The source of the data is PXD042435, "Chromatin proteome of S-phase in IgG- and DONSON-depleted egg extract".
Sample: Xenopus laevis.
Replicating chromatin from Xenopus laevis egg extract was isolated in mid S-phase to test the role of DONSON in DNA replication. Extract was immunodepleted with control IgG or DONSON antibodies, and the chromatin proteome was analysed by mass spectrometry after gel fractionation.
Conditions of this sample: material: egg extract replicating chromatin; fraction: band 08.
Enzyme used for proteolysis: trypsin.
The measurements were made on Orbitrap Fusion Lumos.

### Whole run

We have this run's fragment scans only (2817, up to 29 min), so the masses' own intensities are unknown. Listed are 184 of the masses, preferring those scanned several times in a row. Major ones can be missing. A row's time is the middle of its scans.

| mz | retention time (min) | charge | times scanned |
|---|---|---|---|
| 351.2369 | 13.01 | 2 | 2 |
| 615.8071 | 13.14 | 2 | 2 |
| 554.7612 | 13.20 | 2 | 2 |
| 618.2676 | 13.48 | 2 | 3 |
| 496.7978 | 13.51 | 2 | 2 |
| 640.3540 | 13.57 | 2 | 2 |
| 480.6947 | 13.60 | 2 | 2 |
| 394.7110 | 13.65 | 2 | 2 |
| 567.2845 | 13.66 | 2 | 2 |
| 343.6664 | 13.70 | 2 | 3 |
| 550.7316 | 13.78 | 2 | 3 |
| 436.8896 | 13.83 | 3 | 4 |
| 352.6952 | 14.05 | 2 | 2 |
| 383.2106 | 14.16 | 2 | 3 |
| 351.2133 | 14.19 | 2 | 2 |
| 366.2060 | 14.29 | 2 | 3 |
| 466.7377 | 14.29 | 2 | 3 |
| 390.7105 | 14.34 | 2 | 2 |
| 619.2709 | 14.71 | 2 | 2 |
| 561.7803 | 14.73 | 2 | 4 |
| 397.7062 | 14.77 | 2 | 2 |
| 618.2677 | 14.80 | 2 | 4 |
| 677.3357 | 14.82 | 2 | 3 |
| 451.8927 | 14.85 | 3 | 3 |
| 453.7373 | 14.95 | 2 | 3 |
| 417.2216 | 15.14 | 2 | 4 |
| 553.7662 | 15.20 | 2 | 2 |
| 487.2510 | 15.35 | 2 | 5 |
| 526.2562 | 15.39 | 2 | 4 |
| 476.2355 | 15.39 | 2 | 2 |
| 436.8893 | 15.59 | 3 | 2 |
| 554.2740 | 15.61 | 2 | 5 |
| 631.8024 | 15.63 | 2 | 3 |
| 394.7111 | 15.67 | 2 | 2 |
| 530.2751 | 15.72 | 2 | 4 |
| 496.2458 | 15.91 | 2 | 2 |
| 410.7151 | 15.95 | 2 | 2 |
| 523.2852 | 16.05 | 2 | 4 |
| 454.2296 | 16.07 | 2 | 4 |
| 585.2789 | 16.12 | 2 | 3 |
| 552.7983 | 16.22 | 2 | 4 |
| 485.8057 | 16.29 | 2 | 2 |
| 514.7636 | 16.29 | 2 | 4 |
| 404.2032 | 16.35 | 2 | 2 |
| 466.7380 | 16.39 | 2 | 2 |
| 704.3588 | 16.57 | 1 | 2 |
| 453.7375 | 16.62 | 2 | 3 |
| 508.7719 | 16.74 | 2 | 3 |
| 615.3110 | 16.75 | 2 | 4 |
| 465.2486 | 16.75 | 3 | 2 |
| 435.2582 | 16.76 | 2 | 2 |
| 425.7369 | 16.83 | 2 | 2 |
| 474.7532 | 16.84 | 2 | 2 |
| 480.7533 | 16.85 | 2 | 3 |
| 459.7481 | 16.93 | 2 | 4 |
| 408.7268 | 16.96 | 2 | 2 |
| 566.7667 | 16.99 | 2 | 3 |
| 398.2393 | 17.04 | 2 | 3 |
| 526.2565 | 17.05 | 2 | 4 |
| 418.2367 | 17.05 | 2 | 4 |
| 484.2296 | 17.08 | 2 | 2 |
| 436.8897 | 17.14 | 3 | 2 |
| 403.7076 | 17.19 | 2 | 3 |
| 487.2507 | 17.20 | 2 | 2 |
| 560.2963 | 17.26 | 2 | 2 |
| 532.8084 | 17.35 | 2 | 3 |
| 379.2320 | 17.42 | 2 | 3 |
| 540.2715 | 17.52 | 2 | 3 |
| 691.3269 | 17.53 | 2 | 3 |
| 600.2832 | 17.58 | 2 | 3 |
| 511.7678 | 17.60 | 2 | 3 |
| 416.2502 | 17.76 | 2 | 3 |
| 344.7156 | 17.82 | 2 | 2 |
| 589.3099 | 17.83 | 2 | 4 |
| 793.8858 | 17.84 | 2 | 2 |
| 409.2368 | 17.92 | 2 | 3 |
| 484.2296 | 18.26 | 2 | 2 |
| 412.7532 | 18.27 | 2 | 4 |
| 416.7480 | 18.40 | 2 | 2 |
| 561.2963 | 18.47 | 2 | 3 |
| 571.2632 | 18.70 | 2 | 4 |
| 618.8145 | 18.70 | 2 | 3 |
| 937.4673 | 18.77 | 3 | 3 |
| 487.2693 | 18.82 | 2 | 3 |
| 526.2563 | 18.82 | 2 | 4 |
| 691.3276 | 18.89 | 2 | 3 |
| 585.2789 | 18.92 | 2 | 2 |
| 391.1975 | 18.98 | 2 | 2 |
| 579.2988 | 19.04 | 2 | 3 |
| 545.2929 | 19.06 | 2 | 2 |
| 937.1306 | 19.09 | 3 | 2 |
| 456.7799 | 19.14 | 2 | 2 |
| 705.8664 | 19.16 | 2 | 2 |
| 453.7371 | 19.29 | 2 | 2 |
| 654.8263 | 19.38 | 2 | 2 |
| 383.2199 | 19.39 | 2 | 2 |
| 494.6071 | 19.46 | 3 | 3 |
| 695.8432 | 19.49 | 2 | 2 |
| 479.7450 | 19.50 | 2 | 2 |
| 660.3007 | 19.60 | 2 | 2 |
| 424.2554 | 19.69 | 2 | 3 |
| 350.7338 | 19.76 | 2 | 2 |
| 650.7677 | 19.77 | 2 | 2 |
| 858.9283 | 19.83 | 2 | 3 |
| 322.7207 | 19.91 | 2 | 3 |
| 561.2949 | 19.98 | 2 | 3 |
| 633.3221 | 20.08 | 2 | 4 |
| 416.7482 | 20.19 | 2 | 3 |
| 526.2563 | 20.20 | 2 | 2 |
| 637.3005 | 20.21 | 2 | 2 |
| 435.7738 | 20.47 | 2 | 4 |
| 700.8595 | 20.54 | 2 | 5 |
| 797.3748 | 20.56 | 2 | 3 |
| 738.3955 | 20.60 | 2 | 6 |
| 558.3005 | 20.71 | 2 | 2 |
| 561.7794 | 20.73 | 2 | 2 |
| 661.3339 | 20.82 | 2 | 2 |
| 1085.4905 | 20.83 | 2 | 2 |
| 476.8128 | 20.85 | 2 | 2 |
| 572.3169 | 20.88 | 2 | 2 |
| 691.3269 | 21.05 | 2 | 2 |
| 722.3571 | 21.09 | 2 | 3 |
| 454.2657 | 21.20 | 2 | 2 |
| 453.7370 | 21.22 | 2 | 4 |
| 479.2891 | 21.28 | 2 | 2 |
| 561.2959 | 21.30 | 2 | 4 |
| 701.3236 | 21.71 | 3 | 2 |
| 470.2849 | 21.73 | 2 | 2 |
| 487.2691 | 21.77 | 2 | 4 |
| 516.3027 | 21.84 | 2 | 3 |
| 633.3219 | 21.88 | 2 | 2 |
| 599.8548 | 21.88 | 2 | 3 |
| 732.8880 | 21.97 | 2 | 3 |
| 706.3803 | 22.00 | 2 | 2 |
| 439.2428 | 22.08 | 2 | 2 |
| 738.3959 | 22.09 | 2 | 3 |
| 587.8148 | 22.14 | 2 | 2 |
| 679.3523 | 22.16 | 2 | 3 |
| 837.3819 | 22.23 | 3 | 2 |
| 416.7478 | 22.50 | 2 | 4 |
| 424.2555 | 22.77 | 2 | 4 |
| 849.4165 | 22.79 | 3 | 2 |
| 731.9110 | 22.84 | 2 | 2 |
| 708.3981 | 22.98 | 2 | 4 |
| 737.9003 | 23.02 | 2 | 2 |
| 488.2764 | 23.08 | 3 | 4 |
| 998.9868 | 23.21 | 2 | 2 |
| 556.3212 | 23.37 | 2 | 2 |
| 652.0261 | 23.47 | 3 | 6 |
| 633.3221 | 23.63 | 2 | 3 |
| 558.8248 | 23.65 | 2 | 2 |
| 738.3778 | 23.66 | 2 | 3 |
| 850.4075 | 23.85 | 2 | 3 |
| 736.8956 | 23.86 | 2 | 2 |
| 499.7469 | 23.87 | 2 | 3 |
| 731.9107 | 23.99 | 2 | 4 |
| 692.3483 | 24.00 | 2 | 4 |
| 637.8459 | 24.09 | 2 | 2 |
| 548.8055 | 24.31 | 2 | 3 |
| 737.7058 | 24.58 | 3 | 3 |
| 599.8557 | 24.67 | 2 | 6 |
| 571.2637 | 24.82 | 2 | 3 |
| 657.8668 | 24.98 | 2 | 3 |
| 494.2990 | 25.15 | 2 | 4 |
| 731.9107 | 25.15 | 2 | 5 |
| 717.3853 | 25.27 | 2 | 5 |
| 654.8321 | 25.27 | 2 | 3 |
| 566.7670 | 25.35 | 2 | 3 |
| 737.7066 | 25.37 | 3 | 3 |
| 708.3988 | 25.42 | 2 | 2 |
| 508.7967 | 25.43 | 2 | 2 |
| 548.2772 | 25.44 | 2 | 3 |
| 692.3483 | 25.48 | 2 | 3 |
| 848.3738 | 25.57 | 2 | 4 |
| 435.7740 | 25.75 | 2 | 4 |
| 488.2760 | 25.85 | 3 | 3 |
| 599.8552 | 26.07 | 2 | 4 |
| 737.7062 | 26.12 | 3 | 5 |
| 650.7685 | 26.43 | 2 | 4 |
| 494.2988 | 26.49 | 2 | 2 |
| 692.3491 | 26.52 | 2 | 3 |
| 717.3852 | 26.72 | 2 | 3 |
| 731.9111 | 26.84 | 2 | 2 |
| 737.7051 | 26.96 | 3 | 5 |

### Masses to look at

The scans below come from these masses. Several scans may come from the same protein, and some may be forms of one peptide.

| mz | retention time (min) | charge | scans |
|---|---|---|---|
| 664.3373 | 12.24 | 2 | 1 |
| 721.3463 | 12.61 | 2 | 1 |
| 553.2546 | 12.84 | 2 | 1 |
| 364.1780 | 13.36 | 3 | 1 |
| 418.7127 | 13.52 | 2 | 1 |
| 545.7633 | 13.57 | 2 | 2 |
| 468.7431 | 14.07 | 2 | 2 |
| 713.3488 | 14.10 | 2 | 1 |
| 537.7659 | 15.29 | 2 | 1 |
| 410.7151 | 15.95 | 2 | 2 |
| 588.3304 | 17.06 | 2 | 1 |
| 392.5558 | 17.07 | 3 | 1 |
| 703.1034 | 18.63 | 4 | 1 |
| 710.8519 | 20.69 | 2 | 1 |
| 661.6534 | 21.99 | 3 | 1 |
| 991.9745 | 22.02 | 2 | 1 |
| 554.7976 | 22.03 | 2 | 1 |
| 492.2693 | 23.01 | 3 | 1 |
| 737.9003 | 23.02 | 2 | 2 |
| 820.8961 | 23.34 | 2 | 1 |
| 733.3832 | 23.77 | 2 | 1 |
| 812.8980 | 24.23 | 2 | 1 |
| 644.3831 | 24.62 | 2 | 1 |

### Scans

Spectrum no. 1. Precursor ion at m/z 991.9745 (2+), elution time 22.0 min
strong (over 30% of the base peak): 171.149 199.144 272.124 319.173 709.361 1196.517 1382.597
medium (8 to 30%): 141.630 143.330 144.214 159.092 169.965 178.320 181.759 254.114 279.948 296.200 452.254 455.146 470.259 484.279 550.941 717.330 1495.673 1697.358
Assigned peaks: 319.173 -> y3, 1196.517 -> y11, 1382.597 -> y12, 199.144 -> b2, 171.149 -> a2, 709.361 -> y6, 1495.673 -> y13, 470.259 -> b5-H2O, 159.092 -> immonium W
Suggested sequence: VVSTTLWGEDADKFDGSR
Assignment confidence: probable
Could also be: n/a
Source protein: Replication protein A 70 kDa DNA-binding subunit (rpa1, Q01588)

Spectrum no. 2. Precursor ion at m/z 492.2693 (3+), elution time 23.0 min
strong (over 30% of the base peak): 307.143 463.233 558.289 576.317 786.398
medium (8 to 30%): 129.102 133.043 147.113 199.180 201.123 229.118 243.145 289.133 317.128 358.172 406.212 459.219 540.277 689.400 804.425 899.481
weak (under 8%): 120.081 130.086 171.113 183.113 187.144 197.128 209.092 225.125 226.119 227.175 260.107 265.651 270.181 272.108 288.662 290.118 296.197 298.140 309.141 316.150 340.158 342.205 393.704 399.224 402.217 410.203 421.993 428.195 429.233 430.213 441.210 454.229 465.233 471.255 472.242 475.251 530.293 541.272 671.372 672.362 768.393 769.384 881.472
Assigned peaks: 463.233 -> y4, 307.143 -> y2, 576.317 -> y5, 786.398 -> b7, 558.289 -> b5, 229.118 -> LD internal, 201.123 -> TV internal, 133.043 -> immonium C(cam), 243.145 -> b2, 129.102 -> y1-H2O, 406.212 -> y3, 804.425 -> y7, 317.128 -> GVC[Carbamidomethyl] internal, 289.133 -> y2-H2O, 459.219 -> b4, 899.481 -> b8, 199.180 -> II-CO internal, 147.113 -> y1, 358.172 -> b3, 689.400 -> y6, 540.277 -> b5-H2O, 226.119 -> b2-NH3, 671.372 -> b6, 288.662 -> y5(2+), 290.118 -> y2-NH3, 399.224 -> DIIG internal, 342.205 -> LDI internal, 298.140 -> DTV-H2O internal, 430.213 -> IGVC[Carbamidomethyl] internal, 260.107 -> VC[Carbamidomethyl] internal, 340.158 -> b3-H2O, 316.150 -> DTV internal, 270.181 -> IGV internal, 530.293 -> a5, 130.086 -> y1-NH3, 171.113 -> IG internal, 183.113 -> TV-H2O internal, 441.210 -> b4-H2O, 227.175 -> II internal, 768.393 -> b7-H2O, 393.704 -> b7(2+), 429.233 -> DTVL internal, 881.472 -> b8-H2O
Suggested sequence: NKDTVLDIIGVC[Carbamidomethyl]K
Assignment confidence: confident
Could also be: n/a
Source protein: Replication protein A 70 kDa DNA-binding subunit (rpa1, Q01588)

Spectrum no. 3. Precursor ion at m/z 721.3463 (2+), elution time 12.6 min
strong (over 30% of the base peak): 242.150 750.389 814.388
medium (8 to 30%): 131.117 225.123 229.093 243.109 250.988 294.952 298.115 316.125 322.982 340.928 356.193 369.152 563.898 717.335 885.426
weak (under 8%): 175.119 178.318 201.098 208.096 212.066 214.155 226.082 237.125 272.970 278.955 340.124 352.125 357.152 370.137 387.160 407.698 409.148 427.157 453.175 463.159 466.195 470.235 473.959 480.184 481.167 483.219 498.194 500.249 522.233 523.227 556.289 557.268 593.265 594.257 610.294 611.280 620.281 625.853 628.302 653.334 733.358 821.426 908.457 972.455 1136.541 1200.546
Assigned peaks: 814.388 -> y7, 750.389 -> y7-CH4SO, 242.150 -> b2, 229.093 -> NN internal, 717.335 -> y6, 298.115 -> NNS-H2O internal, 885.426 -> y8, 225.123 -> b2-NH3, 356.193 -> b3, 243.109 -> QN internal, 316.125 -> NNS internal, 972.455 -> y9, 821.426 -> y8-CH4SO, 1200.546 -> y11, 611.280 -> b6-NH3, 653.334 -> y6-CH4SO, 908.457 -> y9-CH4SO, 387.160 -> NNSA internal, 610.294 -> b6-H2O, 175.119 -> y1, 407.698 -> y7(2+), 620.281 -> y5, 470.235 -> b4, 628.302 -> b6, 1136.541 -> y11-CH4SO, 523.227 -> y4, 201.098 -> NN-CO internal, 557.268 -> b5, 357.152 -> QNN internal, 214.155 -> a2
Suggested sequence: LQNNSAPPPSM[Oxidation]NR
Assignment confidence: confident
Could also be: n/a
Source protein: Replication protein A 70 kDa DNA-binding subunit (rpa1, Q01588)

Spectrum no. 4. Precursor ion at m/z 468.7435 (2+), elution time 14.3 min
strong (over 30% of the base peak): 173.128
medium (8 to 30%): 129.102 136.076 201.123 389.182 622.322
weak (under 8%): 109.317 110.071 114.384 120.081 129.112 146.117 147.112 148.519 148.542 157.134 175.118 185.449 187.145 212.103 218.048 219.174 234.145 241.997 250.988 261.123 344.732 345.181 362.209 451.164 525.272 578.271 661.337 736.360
Assigned peaks: 173.128 -> a2, 201.123 -> b2, 622.322 -> y5, 129.102 -> y1-H2O, 136.076 -> immonium Y, 389.182 -> PYQ internal, 736.360 -> y6, 234.145 -> y2, 362.209 -> y3, 147.112 -> y1, 525.272 -> y4, 261.123 -> PY internal, 345.181 -> y3-NH3, 212.103 -> NP internal
Suggested sequence: SLNPYQSK
Assignment confidence: confident
Could also be: n/a
Source protein: Replication protein A 70 kDa DNA-binding subunit (rpa1, Q01588)

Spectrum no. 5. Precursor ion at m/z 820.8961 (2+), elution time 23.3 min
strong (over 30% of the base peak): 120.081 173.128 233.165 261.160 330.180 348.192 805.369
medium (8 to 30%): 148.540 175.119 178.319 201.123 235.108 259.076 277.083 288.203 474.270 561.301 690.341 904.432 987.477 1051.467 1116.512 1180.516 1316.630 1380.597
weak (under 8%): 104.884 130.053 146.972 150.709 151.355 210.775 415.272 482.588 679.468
Assigned peaks: 233.165 -> a2, 330.180 -> b3-H2O, 261.160 -> b2, 120.081 -> immonium F, 173.128 -> SI-CO internal, 348.192 -> b3, 805.369 -> y7, 690.341 -> y6, 1116.512 -> y10-CH4SO, 288.203 -> y2, 904.432 -> y8, 561.301 -> y5, 175.119 -> y1, 201.123 -> SI internal, 1180.516 -> y10, 1316.630 -> y12-CH4SO, 1051.467 -> y9, 259.076 -> EM[Oxidation]-H2O internal, 474.270 -> y4, 987.477 -> y9-CH4SO, 235.108 -> FS internal, 277.083 -> EM[Oxidation] internal
Suggested sequence: LFSIEM[Oxidation]VDESGEIR
Assignment confidence: confident
Could also be: n/a
Source protein: Replication protein A 70 kDa DNA-binding subunit (rpa1, Q01588)

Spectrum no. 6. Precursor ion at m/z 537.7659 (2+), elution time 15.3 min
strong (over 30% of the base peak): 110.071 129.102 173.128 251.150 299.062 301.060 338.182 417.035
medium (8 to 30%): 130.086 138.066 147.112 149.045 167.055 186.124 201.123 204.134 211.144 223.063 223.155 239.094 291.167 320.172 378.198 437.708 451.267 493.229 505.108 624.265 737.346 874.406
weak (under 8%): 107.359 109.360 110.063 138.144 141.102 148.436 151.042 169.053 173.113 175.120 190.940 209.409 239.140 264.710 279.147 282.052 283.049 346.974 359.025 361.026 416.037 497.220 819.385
Assigned peaks: 173.128 -> a2, 110.071 -> immonium H, 338.182 -> b3, 129.102 -> y1-H2O, 251.150 -> IH internal, 437.708 -> y8(2+), 737.346 -> y7, 624.265 -> y6, 378.198 -> y4, 320.172 -> b3-H2O, 204.134 -> y2, 147.112 -> y1, 223.155 -> IH-CO internal, 130.086 -> y1-NH3, 874.406 -> y8, 186.124 -> y2-H2O, 291.167 -> y3, 493.229 -> y5, 201.123 -> b2, 451.267 -> b4, 497.220 -> HLMD internal
Suggested sequence: SIHLMDSSGK
Assignment confidence: confident
Could also be: n/a
Source protein: Replication protein A 70 kDa DNA-binding subunit (rpa1, Q01588)

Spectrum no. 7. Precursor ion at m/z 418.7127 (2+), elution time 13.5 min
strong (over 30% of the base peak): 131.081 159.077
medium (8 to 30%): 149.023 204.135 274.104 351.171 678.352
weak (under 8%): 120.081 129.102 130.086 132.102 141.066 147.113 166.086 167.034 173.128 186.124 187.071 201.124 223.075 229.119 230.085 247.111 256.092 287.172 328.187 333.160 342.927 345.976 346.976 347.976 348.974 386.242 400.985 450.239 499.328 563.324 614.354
Assigned peaks: 131.081 -> a2, 159.077 -> b2, 351.171 -> y3, 274.104 -> b3, 204.135 -> y2, 678.352 -> y6, 287.172 -> y3-CH4SO, 450.239 -> y4, 614.354 -> y6-CH4SO, 201.124 -> DL-CO internal, 229.119 -> DL internal, 386.242 -> y4-CH4SO, 129.102 -> y1-H2O, 328.187 -> DLV internal, 563.324 -> y5, 147.113 -> y1, 187.071 -> AD internal, 141.066 -> b2-H2O, 247.111 -> VM[Oxidation] internal, 499.328 -> y5-CH4SO, 333.160 -> y3-H2O, 130.086 -> y1-NH3, 256.092 -> b3-H2O, 186.124 -> y2-H2O
Suggested sequence: SADLVM[Oxidation]GK
Assignment confidence: confident
Could also be: n/a
Source protein: Replication protein A 70 kDa DNA-binding subunit (rpa1, Q01588)

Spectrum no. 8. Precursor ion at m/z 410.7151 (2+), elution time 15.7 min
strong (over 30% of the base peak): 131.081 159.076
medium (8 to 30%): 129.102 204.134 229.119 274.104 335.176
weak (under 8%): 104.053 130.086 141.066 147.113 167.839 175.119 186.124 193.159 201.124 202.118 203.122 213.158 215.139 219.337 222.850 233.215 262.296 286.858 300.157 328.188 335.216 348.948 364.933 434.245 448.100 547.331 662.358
Against scan 7, the neutral mass is about 16.00 Da lighter. Shared peaks include that scan's b2, b3, y1 and y2. Shifted by that mass: that scan's y3 to 335.176, y4 to 434.245, y5 to 547.331, y6 to 662.358.
Assigned peaks: 131.081 -> a2, 159.076 -> b2, 204.134 -> y2, 335.176 -> y3, 229.119 -> DL internal, 274.104 -> b3, 129.102 -> y1-H2O, 662.358 -> y6, 147.113 -> y1, 328.188 -> DLV internal, 434.245 -> y4, 201.124 -> DL-CO internal, 186.124 -> y2-H2O, 130.086 -> y1-NH3, 547.331 -> y5, 300.157 -> ADL internal, 213.158 -> LV internal, 141.066 -> b2-H2O, 104.053 -> immonium M
Suggested sequence: SADLVMGK
Assignment confidence: confident
Could also be: n/a
Source protein: Replication protein A 70 kDa DNA-binding subunit (rpa1, Q01588)

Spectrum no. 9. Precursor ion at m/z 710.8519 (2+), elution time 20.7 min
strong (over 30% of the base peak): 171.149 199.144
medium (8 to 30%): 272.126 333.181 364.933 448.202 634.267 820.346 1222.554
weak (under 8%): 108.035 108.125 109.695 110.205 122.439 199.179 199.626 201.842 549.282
Against scan 1, the neutral mass is about 562.25 Da lighter. Recurring here: that scan's b2. Shifted by that mass: scan 1's y11 to 634.267 (y6 here), y12 to 820.346 (y7 here).
Assigned peaks: 171.149 -> a2, 199.144 -> b2, 820.346 -> y7, 634.267 -> y6, 1222.554 -> y11, 333.181 -> y3, 448.202 -> y4
Suggested sequence: VVSTTLWGEDADK
Assignment confidence: probable
Could also be: n/a
Source protein: Replication protein A 70 kDa DNA-binding subunit (rpa1, Q01588)

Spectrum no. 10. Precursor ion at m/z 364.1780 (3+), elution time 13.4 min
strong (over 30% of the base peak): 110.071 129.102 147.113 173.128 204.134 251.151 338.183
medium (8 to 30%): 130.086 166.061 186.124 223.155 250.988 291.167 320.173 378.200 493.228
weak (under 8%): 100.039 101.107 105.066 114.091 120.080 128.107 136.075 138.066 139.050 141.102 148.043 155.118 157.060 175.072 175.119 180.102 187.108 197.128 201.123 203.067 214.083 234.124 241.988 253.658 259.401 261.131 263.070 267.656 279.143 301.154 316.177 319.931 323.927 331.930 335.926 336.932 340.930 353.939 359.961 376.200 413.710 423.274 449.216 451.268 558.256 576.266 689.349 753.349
Relative to scan 6, this peptide measures about 15.99 Da heavier. The peaks in common include that scan's b2, b3, b4, y1, y2, y3, y4 and y5. Moved by the same mass: scan 6's y7 to 753.349.
Assigned peaks: 173.128 -> a2, 110.071 -> immonium H, 129.102 -> y1-H2O, 204.134 -> y2, 251.151 -> IH internal, 147.113 -> y1, 338.183 -> b3, 291.167 -> y3, 223.155 -> IH-CO internal, 130.086 -> y1-NH3, 378.200 -> y4, 493.228 -> y5, 186.124 -> y2-H2O, 320.173 -> b3-H2O, 451.268 -> b4, 175.072 -> SS internal, 689.349 -> y7-CH4SO, 187.108 -> y2-NH3, 201.123 -> b2, 576.266 -> y6-CH4SO, 157.060 -> SS-H2O internal, 101.107 -> immonium K, 203.067 -> DS internal, 753.349 -> y7, 263.070 -> M[Oxidation]D internal, 423.274 -> a4
Suggested sequence: SIHLM[Oxidation]DSSGK
Assignment confidence: confident
Could also be: n/a
Source protein: Replication protein A 70 kDa DNA-binding subunit (rpa1, Q01588)

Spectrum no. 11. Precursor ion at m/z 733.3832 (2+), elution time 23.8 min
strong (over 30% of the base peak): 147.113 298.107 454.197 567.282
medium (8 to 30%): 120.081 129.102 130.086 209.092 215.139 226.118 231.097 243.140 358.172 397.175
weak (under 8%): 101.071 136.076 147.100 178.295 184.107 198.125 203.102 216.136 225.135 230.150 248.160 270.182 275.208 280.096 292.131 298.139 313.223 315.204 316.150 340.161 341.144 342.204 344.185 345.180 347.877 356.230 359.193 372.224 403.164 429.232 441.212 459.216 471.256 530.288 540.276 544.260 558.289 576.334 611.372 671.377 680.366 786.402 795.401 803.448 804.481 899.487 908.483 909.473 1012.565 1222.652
Against scan 2, this peptide measures about 9.03 Da lighter. Recurring here: scan 2's b3, b4, b5, b6, b7, b8 and y1. Moved by the same mass: that scan's y2 to 298.107, y3 to 397.175, y4 to 454.197, y5 to 567.282, y6 to 680.366.
Assigned peaks: 454.197 -> y4, 298.107 -> y2, 147.113 -> y1, 567.282 -> y5, 129.102 -> y1-H2O, 397.175 -> y3, 226.118 -> b2-NH3, 130.086 -> y1-NH3, 358.172 -> b3, 795.401 -> y7, 558.289 -> b5, 899.487 -> b8, 680.366 -> y6, 671.377 -> b6, 786.402 -> b7, 908.483 -> y8, 1012.565 -> b9, 459.216 -> b4, 316.150 -> DTV internal, 298.139 -> DTV-H2O internal, 429.232 -> DTVL internal, 342.204 -> LDI internal, 340.161 -> b3-H2O, 540.276 -> b5-H2O, 270.182 -> IGV internal, 280.096 -> y2-H2O, 341.144 -> b3-NH3, 225.135 -> b2-H2O, 345.180 -> KDT internal, 441.212 -> b4-H2O
Suggested sequence: NKDTVLDIIGVC[Trioxidation]K
Assignment confidence: probable
Could also be: n/a
Source protein: Replication protein A 70 kDa DNA-binding subunit (rpa1, Q01588)

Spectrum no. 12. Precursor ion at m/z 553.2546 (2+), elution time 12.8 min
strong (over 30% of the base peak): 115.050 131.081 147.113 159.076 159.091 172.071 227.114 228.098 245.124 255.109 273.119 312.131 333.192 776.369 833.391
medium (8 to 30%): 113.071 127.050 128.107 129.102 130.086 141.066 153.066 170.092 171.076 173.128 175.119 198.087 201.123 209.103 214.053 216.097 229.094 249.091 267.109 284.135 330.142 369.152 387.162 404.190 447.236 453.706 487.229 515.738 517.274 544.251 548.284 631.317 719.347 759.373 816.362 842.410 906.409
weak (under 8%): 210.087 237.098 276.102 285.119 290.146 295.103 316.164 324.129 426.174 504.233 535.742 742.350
Assigned peaks: 833.391 -> y8, 131.081 -> GT-CO internal, 159.076 -> GT internal, 147.113 -> y1, 172.071 -> b3, 273.119 -> b4, 333.192 -> y2, 776.369 -> y7, 312.131 -> b5-H2O, 255.109 -> b4-H2O, 115.050 -> b2, 245.124 -> a4, 159.091 -> immonium W, 198.087 -> NT-H2O internal, 216.097 -> NT internal, 141.066 -> GT-H2O internal, 369.152 -> b6-H2O, 129.102 -> y1-H2O, 447.236 -> y3, 130.086 -> y1-NH3, 719.347 -> y6, 330.142 -> b5, 487.229 -> y10-H2O(2+), 548.284 -> y4, 544.251 -> p-H2O(2+), 229.094 -> GGN internal, 515.738 -> y11-H2O(2+), 816.362 -> y8-NH3, 387.162 -> b6, 426.174 -> b7-H2O, 316.164 -> y2-NH3
Suggested sequence: GGGTGGGNTNWK
Assignment confidence: confident
Could also be: n/a
Source protein: Replication protein A 70 kDa DNA-binding subunit (rpa1, Q01588)
Probably mixed in: VTM[Oxidation]QNLNDR (2+), giving 175.119 -> y1, 201.123 -> b2, 290.146 -> y2, 404.190 -> y3, 517.274 -> y4, 631.317 -> y5, 759.373 -> y6, 906.409 -> y7

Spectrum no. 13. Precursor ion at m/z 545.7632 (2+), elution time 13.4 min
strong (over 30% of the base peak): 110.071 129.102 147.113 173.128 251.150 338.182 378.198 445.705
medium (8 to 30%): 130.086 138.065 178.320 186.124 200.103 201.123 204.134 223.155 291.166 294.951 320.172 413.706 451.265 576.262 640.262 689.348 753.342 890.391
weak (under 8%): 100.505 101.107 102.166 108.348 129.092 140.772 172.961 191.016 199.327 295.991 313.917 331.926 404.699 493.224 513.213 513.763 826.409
The same neutral mass as scan 10, in a different charge state and at about the same time. Recurring here: that scan's b3, b4, y1, y2, y3, y4, y5 and y7.
Assigned peaks: 173.128 -> a2, 110.071 -> immonium H, 338.182 -> b3, 129.102 -> y1-H2O, 445.705 -> y8(2+), 147.113 -> y1, 378.198 -> y4, 251.150 -> IH internal, 320.172 -> b3-H2O, 413.706 -> y8-CH4SO(2+), 204.134 -> y2, 753.342 -> y7, 201.123 -> b2, 576.262 -> y6-CH4SO, 130.086 -> y1-NH3, 640.262 -> y6, 223.155 -> IH-CO internal, 689.348 -> y7-CH4SO, 186.124 -> y2-H2O, 291.166 -> y3, 451.265 -> b4, 826.409 -> y8-CH4SO, 493.224 -> y5, 513.763 -> p-CH4SO(2+), 513.213 -> HLM[Oxidation]D internal, 101.107 -> immonium K
Suggested sequence: SIHLM[Oxidation]DSSGK
Assignment confidence: confident
Could also be: n/a
Source protein: Replication protein A 70 kDa DNA-binding subunit (rpa1, Q01588)

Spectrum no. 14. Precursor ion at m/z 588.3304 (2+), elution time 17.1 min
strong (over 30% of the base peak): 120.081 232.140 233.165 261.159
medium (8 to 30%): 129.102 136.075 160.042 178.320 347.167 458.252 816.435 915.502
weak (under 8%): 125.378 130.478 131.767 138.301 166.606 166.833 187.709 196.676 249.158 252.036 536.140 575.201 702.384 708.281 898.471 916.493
Assigned peaks: 233.165 -> a2, 232.140 -> y2, 261.159 -> b2, 120.081 -> immonium F, 915.502 -> y8, 816.435 -> y7, 347.167 -> y3, 458.252 -> y8(2+), 702.384 -> y6, 898.471 -> y8-NH3
Suggested sequence: FIVNNLKDGR
Assignment confidence: confident
Could also be: n/a
Source protein: Replication protein A 70 kDa DNA-binding subunit (rpa1, Q01588)

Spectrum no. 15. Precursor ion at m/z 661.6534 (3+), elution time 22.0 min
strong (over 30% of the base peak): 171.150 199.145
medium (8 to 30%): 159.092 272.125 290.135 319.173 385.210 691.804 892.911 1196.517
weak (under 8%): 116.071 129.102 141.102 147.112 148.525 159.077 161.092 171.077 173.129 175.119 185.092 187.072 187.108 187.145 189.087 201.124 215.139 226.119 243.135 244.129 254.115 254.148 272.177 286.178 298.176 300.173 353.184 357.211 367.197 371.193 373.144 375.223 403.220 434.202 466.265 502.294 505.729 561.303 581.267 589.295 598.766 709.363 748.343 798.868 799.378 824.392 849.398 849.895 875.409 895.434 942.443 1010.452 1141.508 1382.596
Same neutral mass as scan 1, in a different charge state and at about the same time. Shared peaks include that scan's b2, y3, y6, y11 and y12.
Assigned peaks: 171.150 -> a2, 199.145 -> b2, 319.173 -> y3, 272.125 -> STT-H2O internal, 1196.517 -> y11, 892.911 -> y16(2+), 691.804 -> y12(2+), 159.092 -> immonium W, 290.135 -> STT internal, 598.766 -> y11(2+), 403.220 -> STTL internal, 1382.596 -> y12, 709.363 -> y6, 895.434 -> y8, 1010.452 -> y9, 581.267 -> y5, 175.119 -> y1, 434.202 -> y4, 187.145 -> TL-CO internal, 215.139 -> TL internal, 189.087 -> ST internal, 171.077 -> ST-H2O internal, 824.392 -> y7, 748.343 -> y13(2+), 286.178 -> b3, 272.177 -> LW-CO internal, 798.868 -> y14(2+), 300.173 -> LW internal, 187.108 -> VS internal, 849.895 -> y15(2+) M+1, 942.443 -> y17(2+), 161.092 -> ST-CO internal, 244.129 -> DK internal, 849.398 -> y15(2+), 505.729 -> y9(2+), 159.077 -> GE-CO internal, 187.072 -> GE internal
Suggested sequence: VVSTTLWGEDADKFDGSR
Assignment confidence: confident
Could also be: n/a
Source protein: Replication protein A 70 kDa DNA-binding subunit (rpa1, Q01588)

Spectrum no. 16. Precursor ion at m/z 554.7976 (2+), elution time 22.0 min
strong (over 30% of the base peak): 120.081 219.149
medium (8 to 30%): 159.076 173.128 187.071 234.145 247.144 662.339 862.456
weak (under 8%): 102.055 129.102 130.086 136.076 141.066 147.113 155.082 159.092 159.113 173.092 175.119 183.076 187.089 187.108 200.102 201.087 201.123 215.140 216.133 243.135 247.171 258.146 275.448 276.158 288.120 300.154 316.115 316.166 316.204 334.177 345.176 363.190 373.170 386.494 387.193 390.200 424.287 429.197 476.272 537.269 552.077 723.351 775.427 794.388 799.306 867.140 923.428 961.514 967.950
Assigned peaks: 219.149 -> a2, 120.081 -> immonium F, 862.456 -> y8, 247.144 -> b2, 159.076 -> GE-CO internal, 187.071 -> GE internal, 662.339 -> y6, 234.145 -> y2, 173.128 -> SI-CO internal, 316.166 -> b3-H2O, 334.177 -> b3, 147.113 -> y1, 102.055 -> immonium E, 476.272 -> y4, 201.123 -> SI internal, 258.146 -> SIG internal, 363.190 -> y3, 775.427 -> y7, 129.102 -> y1-H2O, 300.154 -> IGE internal, 345.176 -> y3-H2O, 215.140 -> EL-CO internal, 130.086 -> y1-NH3, 187.108 -> VS internal, 961.514 -> y9, 243.135 -> EL internal, 216.133 -> y2-H2O, 429.197 -> GELE internal, 159.113 -> VS-CO internal
Suggested sequence: FVSIGELESK
Assignment confidence: confident
Could also be: n/a
Source protein: Replication protein A 70 kDa DNA-binding subunit (rpa1, Q01588)

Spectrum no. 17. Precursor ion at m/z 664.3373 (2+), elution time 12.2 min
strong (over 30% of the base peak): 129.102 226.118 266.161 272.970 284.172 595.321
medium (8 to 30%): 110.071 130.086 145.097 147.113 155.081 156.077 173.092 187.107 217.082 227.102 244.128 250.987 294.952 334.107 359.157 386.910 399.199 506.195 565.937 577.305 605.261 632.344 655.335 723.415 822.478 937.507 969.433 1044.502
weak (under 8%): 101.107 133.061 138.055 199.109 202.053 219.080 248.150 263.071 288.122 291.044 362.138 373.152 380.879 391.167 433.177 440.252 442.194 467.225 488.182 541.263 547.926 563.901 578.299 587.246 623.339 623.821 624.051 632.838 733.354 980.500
Assigned peaks: 284.172 -> y2, 595.321 -> y5, 266.161 -> y2-H2O, 129.102 -> y1-H2O, 226.118 -> b3-H2O, 110.071 -> immonium H, 147.113 -> y1, 173.092 -> b2, 155.081 -> b2-H2O, 1044.502 -> b10, 145.097 -> a2, 334.107 -> AM[Oxidation]D internal, 244.128 -> b3, 577.305 -> y5-H2O, 130.086 -> y1-NH3, 655.335 -> p-H2O(2+), 723.415 -> y6, 399.199 -> y3, 937.507 -> y8, 506.195 -> b5, 822.478 -> y7, 605.261 -> b6, 488.182 -> b5-H2O, 578.299 -> y10(2+), 362.138 -> M[Oxidation]DV internal, 391.167 -> b4, 541.263 -> b6-CH4SO, 263.071 -> M[Oxidation]D internal, 440.252 -> DVKP internal, 587.246 -> b6-H2O, 219.080 -> AM[Oxidation] internal, 433.177 -> AM[Oxidation]DV internal, 373.152 -> b4-H2O, 980.500 -> b10-CH4SO, 101.107 -> immonium K, 442.194 -> b5-CH4SO, 733.354 -> b7
Suggested sequence: ATAM[Oxidation]DVKPVDHK
Assignment confidence: confident
Could also be: n/a
Source protein: a variant or close relative of Replication protein A 70 kDa DNA-binding subunit (rpa1, Q01588)

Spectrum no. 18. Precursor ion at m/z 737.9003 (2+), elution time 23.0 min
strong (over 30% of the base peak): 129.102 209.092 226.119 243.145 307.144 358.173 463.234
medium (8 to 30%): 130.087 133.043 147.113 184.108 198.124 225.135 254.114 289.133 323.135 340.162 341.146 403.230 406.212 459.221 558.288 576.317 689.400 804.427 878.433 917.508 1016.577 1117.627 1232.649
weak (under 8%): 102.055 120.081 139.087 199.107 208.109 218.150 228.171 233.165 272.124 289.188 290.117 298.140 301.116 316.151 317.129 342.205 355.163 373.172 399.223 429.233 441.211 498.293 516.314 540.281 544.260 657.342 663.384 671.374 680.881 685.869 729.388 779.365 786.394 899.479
The same neutral mass as scan 2, in a different charge state and at about the same time. Shared peaks include that scan's b8, y1, y2, y3, y4, y5, y6 and y7.
Assigned peaks: 129.102 -> y1-H2O, 307.144 -> y2, 226.119 -> b2-NH3, 463.234 -> y4, 243.145 -> b2, 358.173 -> b3, 917.508 -> y8, 1232.649 -> y11, 576.317 -> y5, 147.113 -> y1, 804.427 -> y7, 1117.627 -> y10, 689.400 -> y6, 341.146 -> b3-NH3, 340.162 -> b3-H2O, 225.135 -> b2-H2O, 289.133 -> y2-H2O, 1016.577 -> y9, 558.288 -> b5, 133.043 -> immonium C(cam), 459.221 -> b4, 130.087 -> y1-NH3, 406.212 -> y3, 786.394 -> b7, 298.140 -> DTV-H2O internal, 399.223 -> DIIG internal, 316.151 -> DTV internal, 429.233 -> DTVL internal, 540.281 -> b5-H2O, 671.374 -> b6, 899.479 -> b8, 729.388 -> p-NH3(2+), 680.881 -> y12(2+), 290.117 -> y2-NH3, 317.129 -> GVC[Carbamidomethyl] internal, 441.211 -> b4-H2O
Suggested sequence: NKDTVLDIIGVC[Carbamidomethyl]K
Assignment confidence: confident
Could also be: n/a
Source protein: Replication protein A 70 kDa DNA-binding subunit (rpa1, Q01588)

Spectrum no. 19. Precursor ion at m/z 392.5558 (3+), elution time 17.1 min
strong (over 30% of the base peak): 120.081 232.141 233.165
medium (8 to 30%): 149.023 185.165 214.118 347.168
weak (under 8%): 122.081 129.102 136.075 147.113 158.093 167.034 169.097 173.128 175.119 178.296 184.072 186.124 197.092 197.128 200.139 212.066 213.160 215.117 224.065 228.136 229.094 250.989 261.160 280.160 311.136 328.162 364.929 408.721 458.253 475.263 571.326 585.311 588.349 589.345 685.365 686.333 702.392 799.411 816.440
Same neutral mass as scan 14, at another charge and at about the same time. Shared peaks include that scan's b2, y2, y3, y6, y7 and y8(2+).
Assigned peaks: 120.081 -> immonium F, 233.165 -> a2, 232.141 -> y2, 185.165 -> IV-CO internal, 347.168 -> y3, 214.118 -> VN internal, 475.263 -> y4, 229.094 -> NN internal, 328.162 -> VNN internal, 702.392 -> y6, 588.349 -> y5, 261.160 -> b2, 816.440 -> y7, 213.160 -> IV internal, 175.119 -> y1, 799.411 -> y7-NH3, 458.253 -> y8(2+), 408.721 -> y7(2+), 186.124 -> VN-CO internal, 200.139 -> NL-CO internal, 685.365 -> y6-NH3, 215.117 -> y2-NH3, 228.136 -> NL internal, 158.093 -> y1-NH3, 571.326 -> y5-NH3
Suggested sequence: FIVNNLKDGR
Assignment confidence: confident
Could also be: n/a
Source protein: Replication protein A 70 kDa DNA-binding subunit (rpa1, Q01588)

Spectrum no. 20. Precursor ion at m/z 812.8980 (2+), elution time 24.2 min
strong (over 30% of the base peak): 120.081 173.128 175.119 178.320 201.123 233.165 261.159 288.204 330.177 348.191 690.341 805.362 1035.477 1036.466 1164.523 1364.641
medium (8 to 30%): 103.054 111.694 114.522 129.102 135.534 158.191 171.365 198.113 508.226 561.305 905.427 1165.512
Against scan 5, the neutral mass is about 16.00 Da lighter. Recurring here: scan 5's b2, b3, y1, y2, y5, y6 and y7. Shifted by that mass: that scan's y9 to 1035.477, y10 to 1164.523.
Assigned peaks: 233.165 -> a2, 261.159 -> b2, 120.081 -> immonium F, 330.177 -> b3-H2O, 348.191 -> b3, 805.362 -> y7, 1035.477 -> y9, 173.128 -> SI-CO internal, 201.123 -> SI internal, 288.204 -> y2, 1164.523 -> y10, 690.341 -> y6, 1364.641 -> y12, 175.119 -> y1, 561.305 -> y5
Suggested sequence: LFSIEMVDESGEIR
Assignment confidence: confident
Could also be: n/a
Source protein: Replication protein A 70 kDa DNA-binding subunit (rpa1, Q01588)

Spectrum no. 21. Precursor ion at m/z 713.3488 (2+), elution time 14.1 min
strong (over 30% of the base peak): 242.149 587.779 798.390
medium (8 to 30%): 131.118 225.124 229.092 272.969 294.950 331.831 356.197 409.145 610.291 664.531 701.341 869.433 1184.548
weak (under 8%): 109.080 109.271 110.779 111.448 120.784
Against scan 3, the neutral mass is about 16.00 Da lighter. Recurring here: scan 3's b2 and b3. Moved by the same mass: that scan's y6 to 701.341, y7 to 798.390, y8 to 869.433, y11 to 1184.548.
Assigned peaks: 798.390 -> y7, 242.149 -> b2, 1184.548 -> y11, 229.092 -> NN internal, 869.433 -> y8, 225.124 -> b2-NH3, 701.341 -> y6, 610.291 -> b6-H2O, 356.197 -> b3
Suggested sequence: LQNNSAPPPSMNR
Assignment confidence: probable
Could also be: n/a
Source protein: Replication protein A 70 kDa DNA-binding subunit (rpa1, Q01588)

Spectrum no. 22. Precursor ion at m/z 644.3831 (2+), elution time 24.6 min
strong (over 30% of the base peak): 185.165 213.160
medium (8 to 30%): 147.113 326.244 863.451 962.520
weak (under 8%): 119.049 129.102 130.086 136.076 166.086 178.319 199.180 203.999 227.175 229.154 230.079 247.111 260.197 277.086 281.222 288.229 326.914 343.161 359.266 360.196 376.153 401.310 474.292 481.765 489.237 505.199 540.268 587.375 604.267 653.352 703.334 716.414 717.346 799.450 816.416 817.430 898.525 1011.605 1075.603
Assigned peaks: 185.165 -> a2, 213.160 -> b2, 326.244 -> b3, 863.451 -> y7, 147.113 -> y1, 962.520 -> y8, 1075.603 -> y9, 359.266 -> y3, 1011.605 -> y9-CH4SO, 898.525 -> y8-CH4SO, 129.102 -> y1-H2O, 474.292 -> y4, 716.414 -> y6, 199.180 -> II-CO internal, 799.450 -> y7-CH4SO, 260.197 -> y2, 587.375 -> y5, 130.086 -> y1-NH3, 247.111 -> VM[Oxidation] internal, 489.237 -> IVM[Oxidation]E internal, 360.196 -> IVM[Oxidation] internal, 227.175 -> II internal, 277.086 -> M[Oxidation]E internal, 505.199 -> M[Oxidation]ELD internal, 481.765 -> y8(2+), 376.153 -> VM[Oxidation]E internal
Suggested sequence: VIIVM[Oxidation]ELDVLK
Assignment confidence: confident
Could also be: n/a
Source protein: Replication protein A 70 kDa DNA-binding subunit (rpa1, Q01588)

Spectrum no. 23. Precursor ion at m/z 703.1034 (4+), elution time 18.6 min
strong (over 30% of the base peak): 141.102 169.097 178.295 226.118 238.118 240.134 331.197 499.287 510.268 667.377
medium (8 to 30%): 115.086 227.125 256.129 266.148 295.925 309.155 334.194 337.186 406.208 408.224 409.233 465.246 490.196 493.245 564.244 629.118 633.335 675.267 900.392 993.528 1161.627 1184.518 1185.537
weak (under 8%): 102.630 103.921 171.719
Assigned peaks: 667.377 -> y7, 238.118 -> PAS-H2O internal, 510.268 -> b5, 331.197 -> y3, 240.134 -> PAA internal, 499.287 -> y5, 337.186 -> PAAP internal, 408.224 -> PAAPA internal, 465.246 -> PQPAA internal, 1161.627 -> y13, 256.129 -> PAS internal, 334.194 -> y7(2+), 490.196 -> PYND internal, 993.528 -> y11, 1184.518 -> b11, 266.148 -> PAP internal, 493.245 -> b5-NH3
Suggested sequence: IGNPQPYNDGQPQPAAPAPASAPAPAPSK
Assignment confidence: probable
Could also be: n/a
Source protein: Replication protein A 70 kDa DNA-binding subunit (rpa1, Q01588)

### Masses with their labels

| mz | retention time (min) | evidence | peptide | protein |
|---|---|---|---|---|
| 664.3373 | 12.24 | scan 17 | ATAM[Oxidation]DVKPVDHK | a variant or close relative of rpa1 |
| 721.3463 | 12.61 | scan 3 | LQNNSAPPPSM[Oxidation]NR | rpa1 |
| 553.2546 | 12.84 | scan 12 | GGGTGGGNTNWK | rpa1 |
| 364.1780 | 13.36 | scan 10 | SIHLM[Oxidation]DSSGK | rpa1 |
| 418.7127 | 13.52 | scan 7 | SADLVM[Oxidation]GK | rpa1 |
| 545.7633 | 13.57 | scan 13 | SIHLM[Oxidation]DSSGK | rpa1 |
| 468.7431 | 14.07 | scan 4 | SLNPYQSK | rpa1 |
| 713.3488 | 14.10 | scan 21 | LQNNSAPPPSMNR | rpa1 |
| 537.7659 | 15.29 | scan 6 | SIHLMDSSGK | rpa1 |
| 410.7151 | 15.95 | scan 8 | SADLVMGK | rpa1 |
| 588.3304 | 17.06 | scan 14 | FIVNNLKDGR | rpa1 |
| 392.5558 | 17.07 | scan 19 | FIVNNLKDGR | rpa1 |
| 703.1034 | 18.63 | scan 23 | IGNPQPYNDGQPQPAAPAPASAPAPAPSK | rpa1 |
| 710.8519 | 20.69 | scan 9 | VVSTTLWGEDADK | rpa1 |
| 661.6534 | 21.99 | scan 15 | VVSTTLWGEDADKFDGSR | rpa1 |
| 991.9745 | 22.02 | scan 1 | VVSTTLWGEDADKFDGSR | rpa1 |
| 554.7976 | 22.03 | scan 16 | FVSIGELESK | rpa1 |
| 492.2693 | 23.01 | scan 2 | NKDTVLDIIGVC[Carbamidomethyl]K | rpa1 |
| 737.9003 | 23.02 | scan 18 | NKDTVLDIIGVC[Carbamidomethyl]K | rpa1 |
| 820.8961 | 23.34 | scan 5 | LFSIEM[Oxidation]VDESGEIR | rpa1 |
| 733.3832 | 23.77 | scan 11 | NKDTVLDIIGVC[Trioxidation]K | rpa1 |
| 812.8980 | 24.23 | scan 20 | LFSIEMVDESGEIR | rpa1 |
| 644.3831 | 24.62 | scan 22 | VIIVM[Oxidation]ELDVLK | rpa1 |

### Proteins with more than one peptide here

- Scans 1, 2, 3, 4, 5, 6, 7, 8, 9, 10, 11, 12, 13, 14, 15, 16, 17, 18, 19, 20, 21, 22 and 23: 14 peptides of Replication protein A 70 kDa DNA-binding subunit (rpa1, Q01588) or of its close relatives.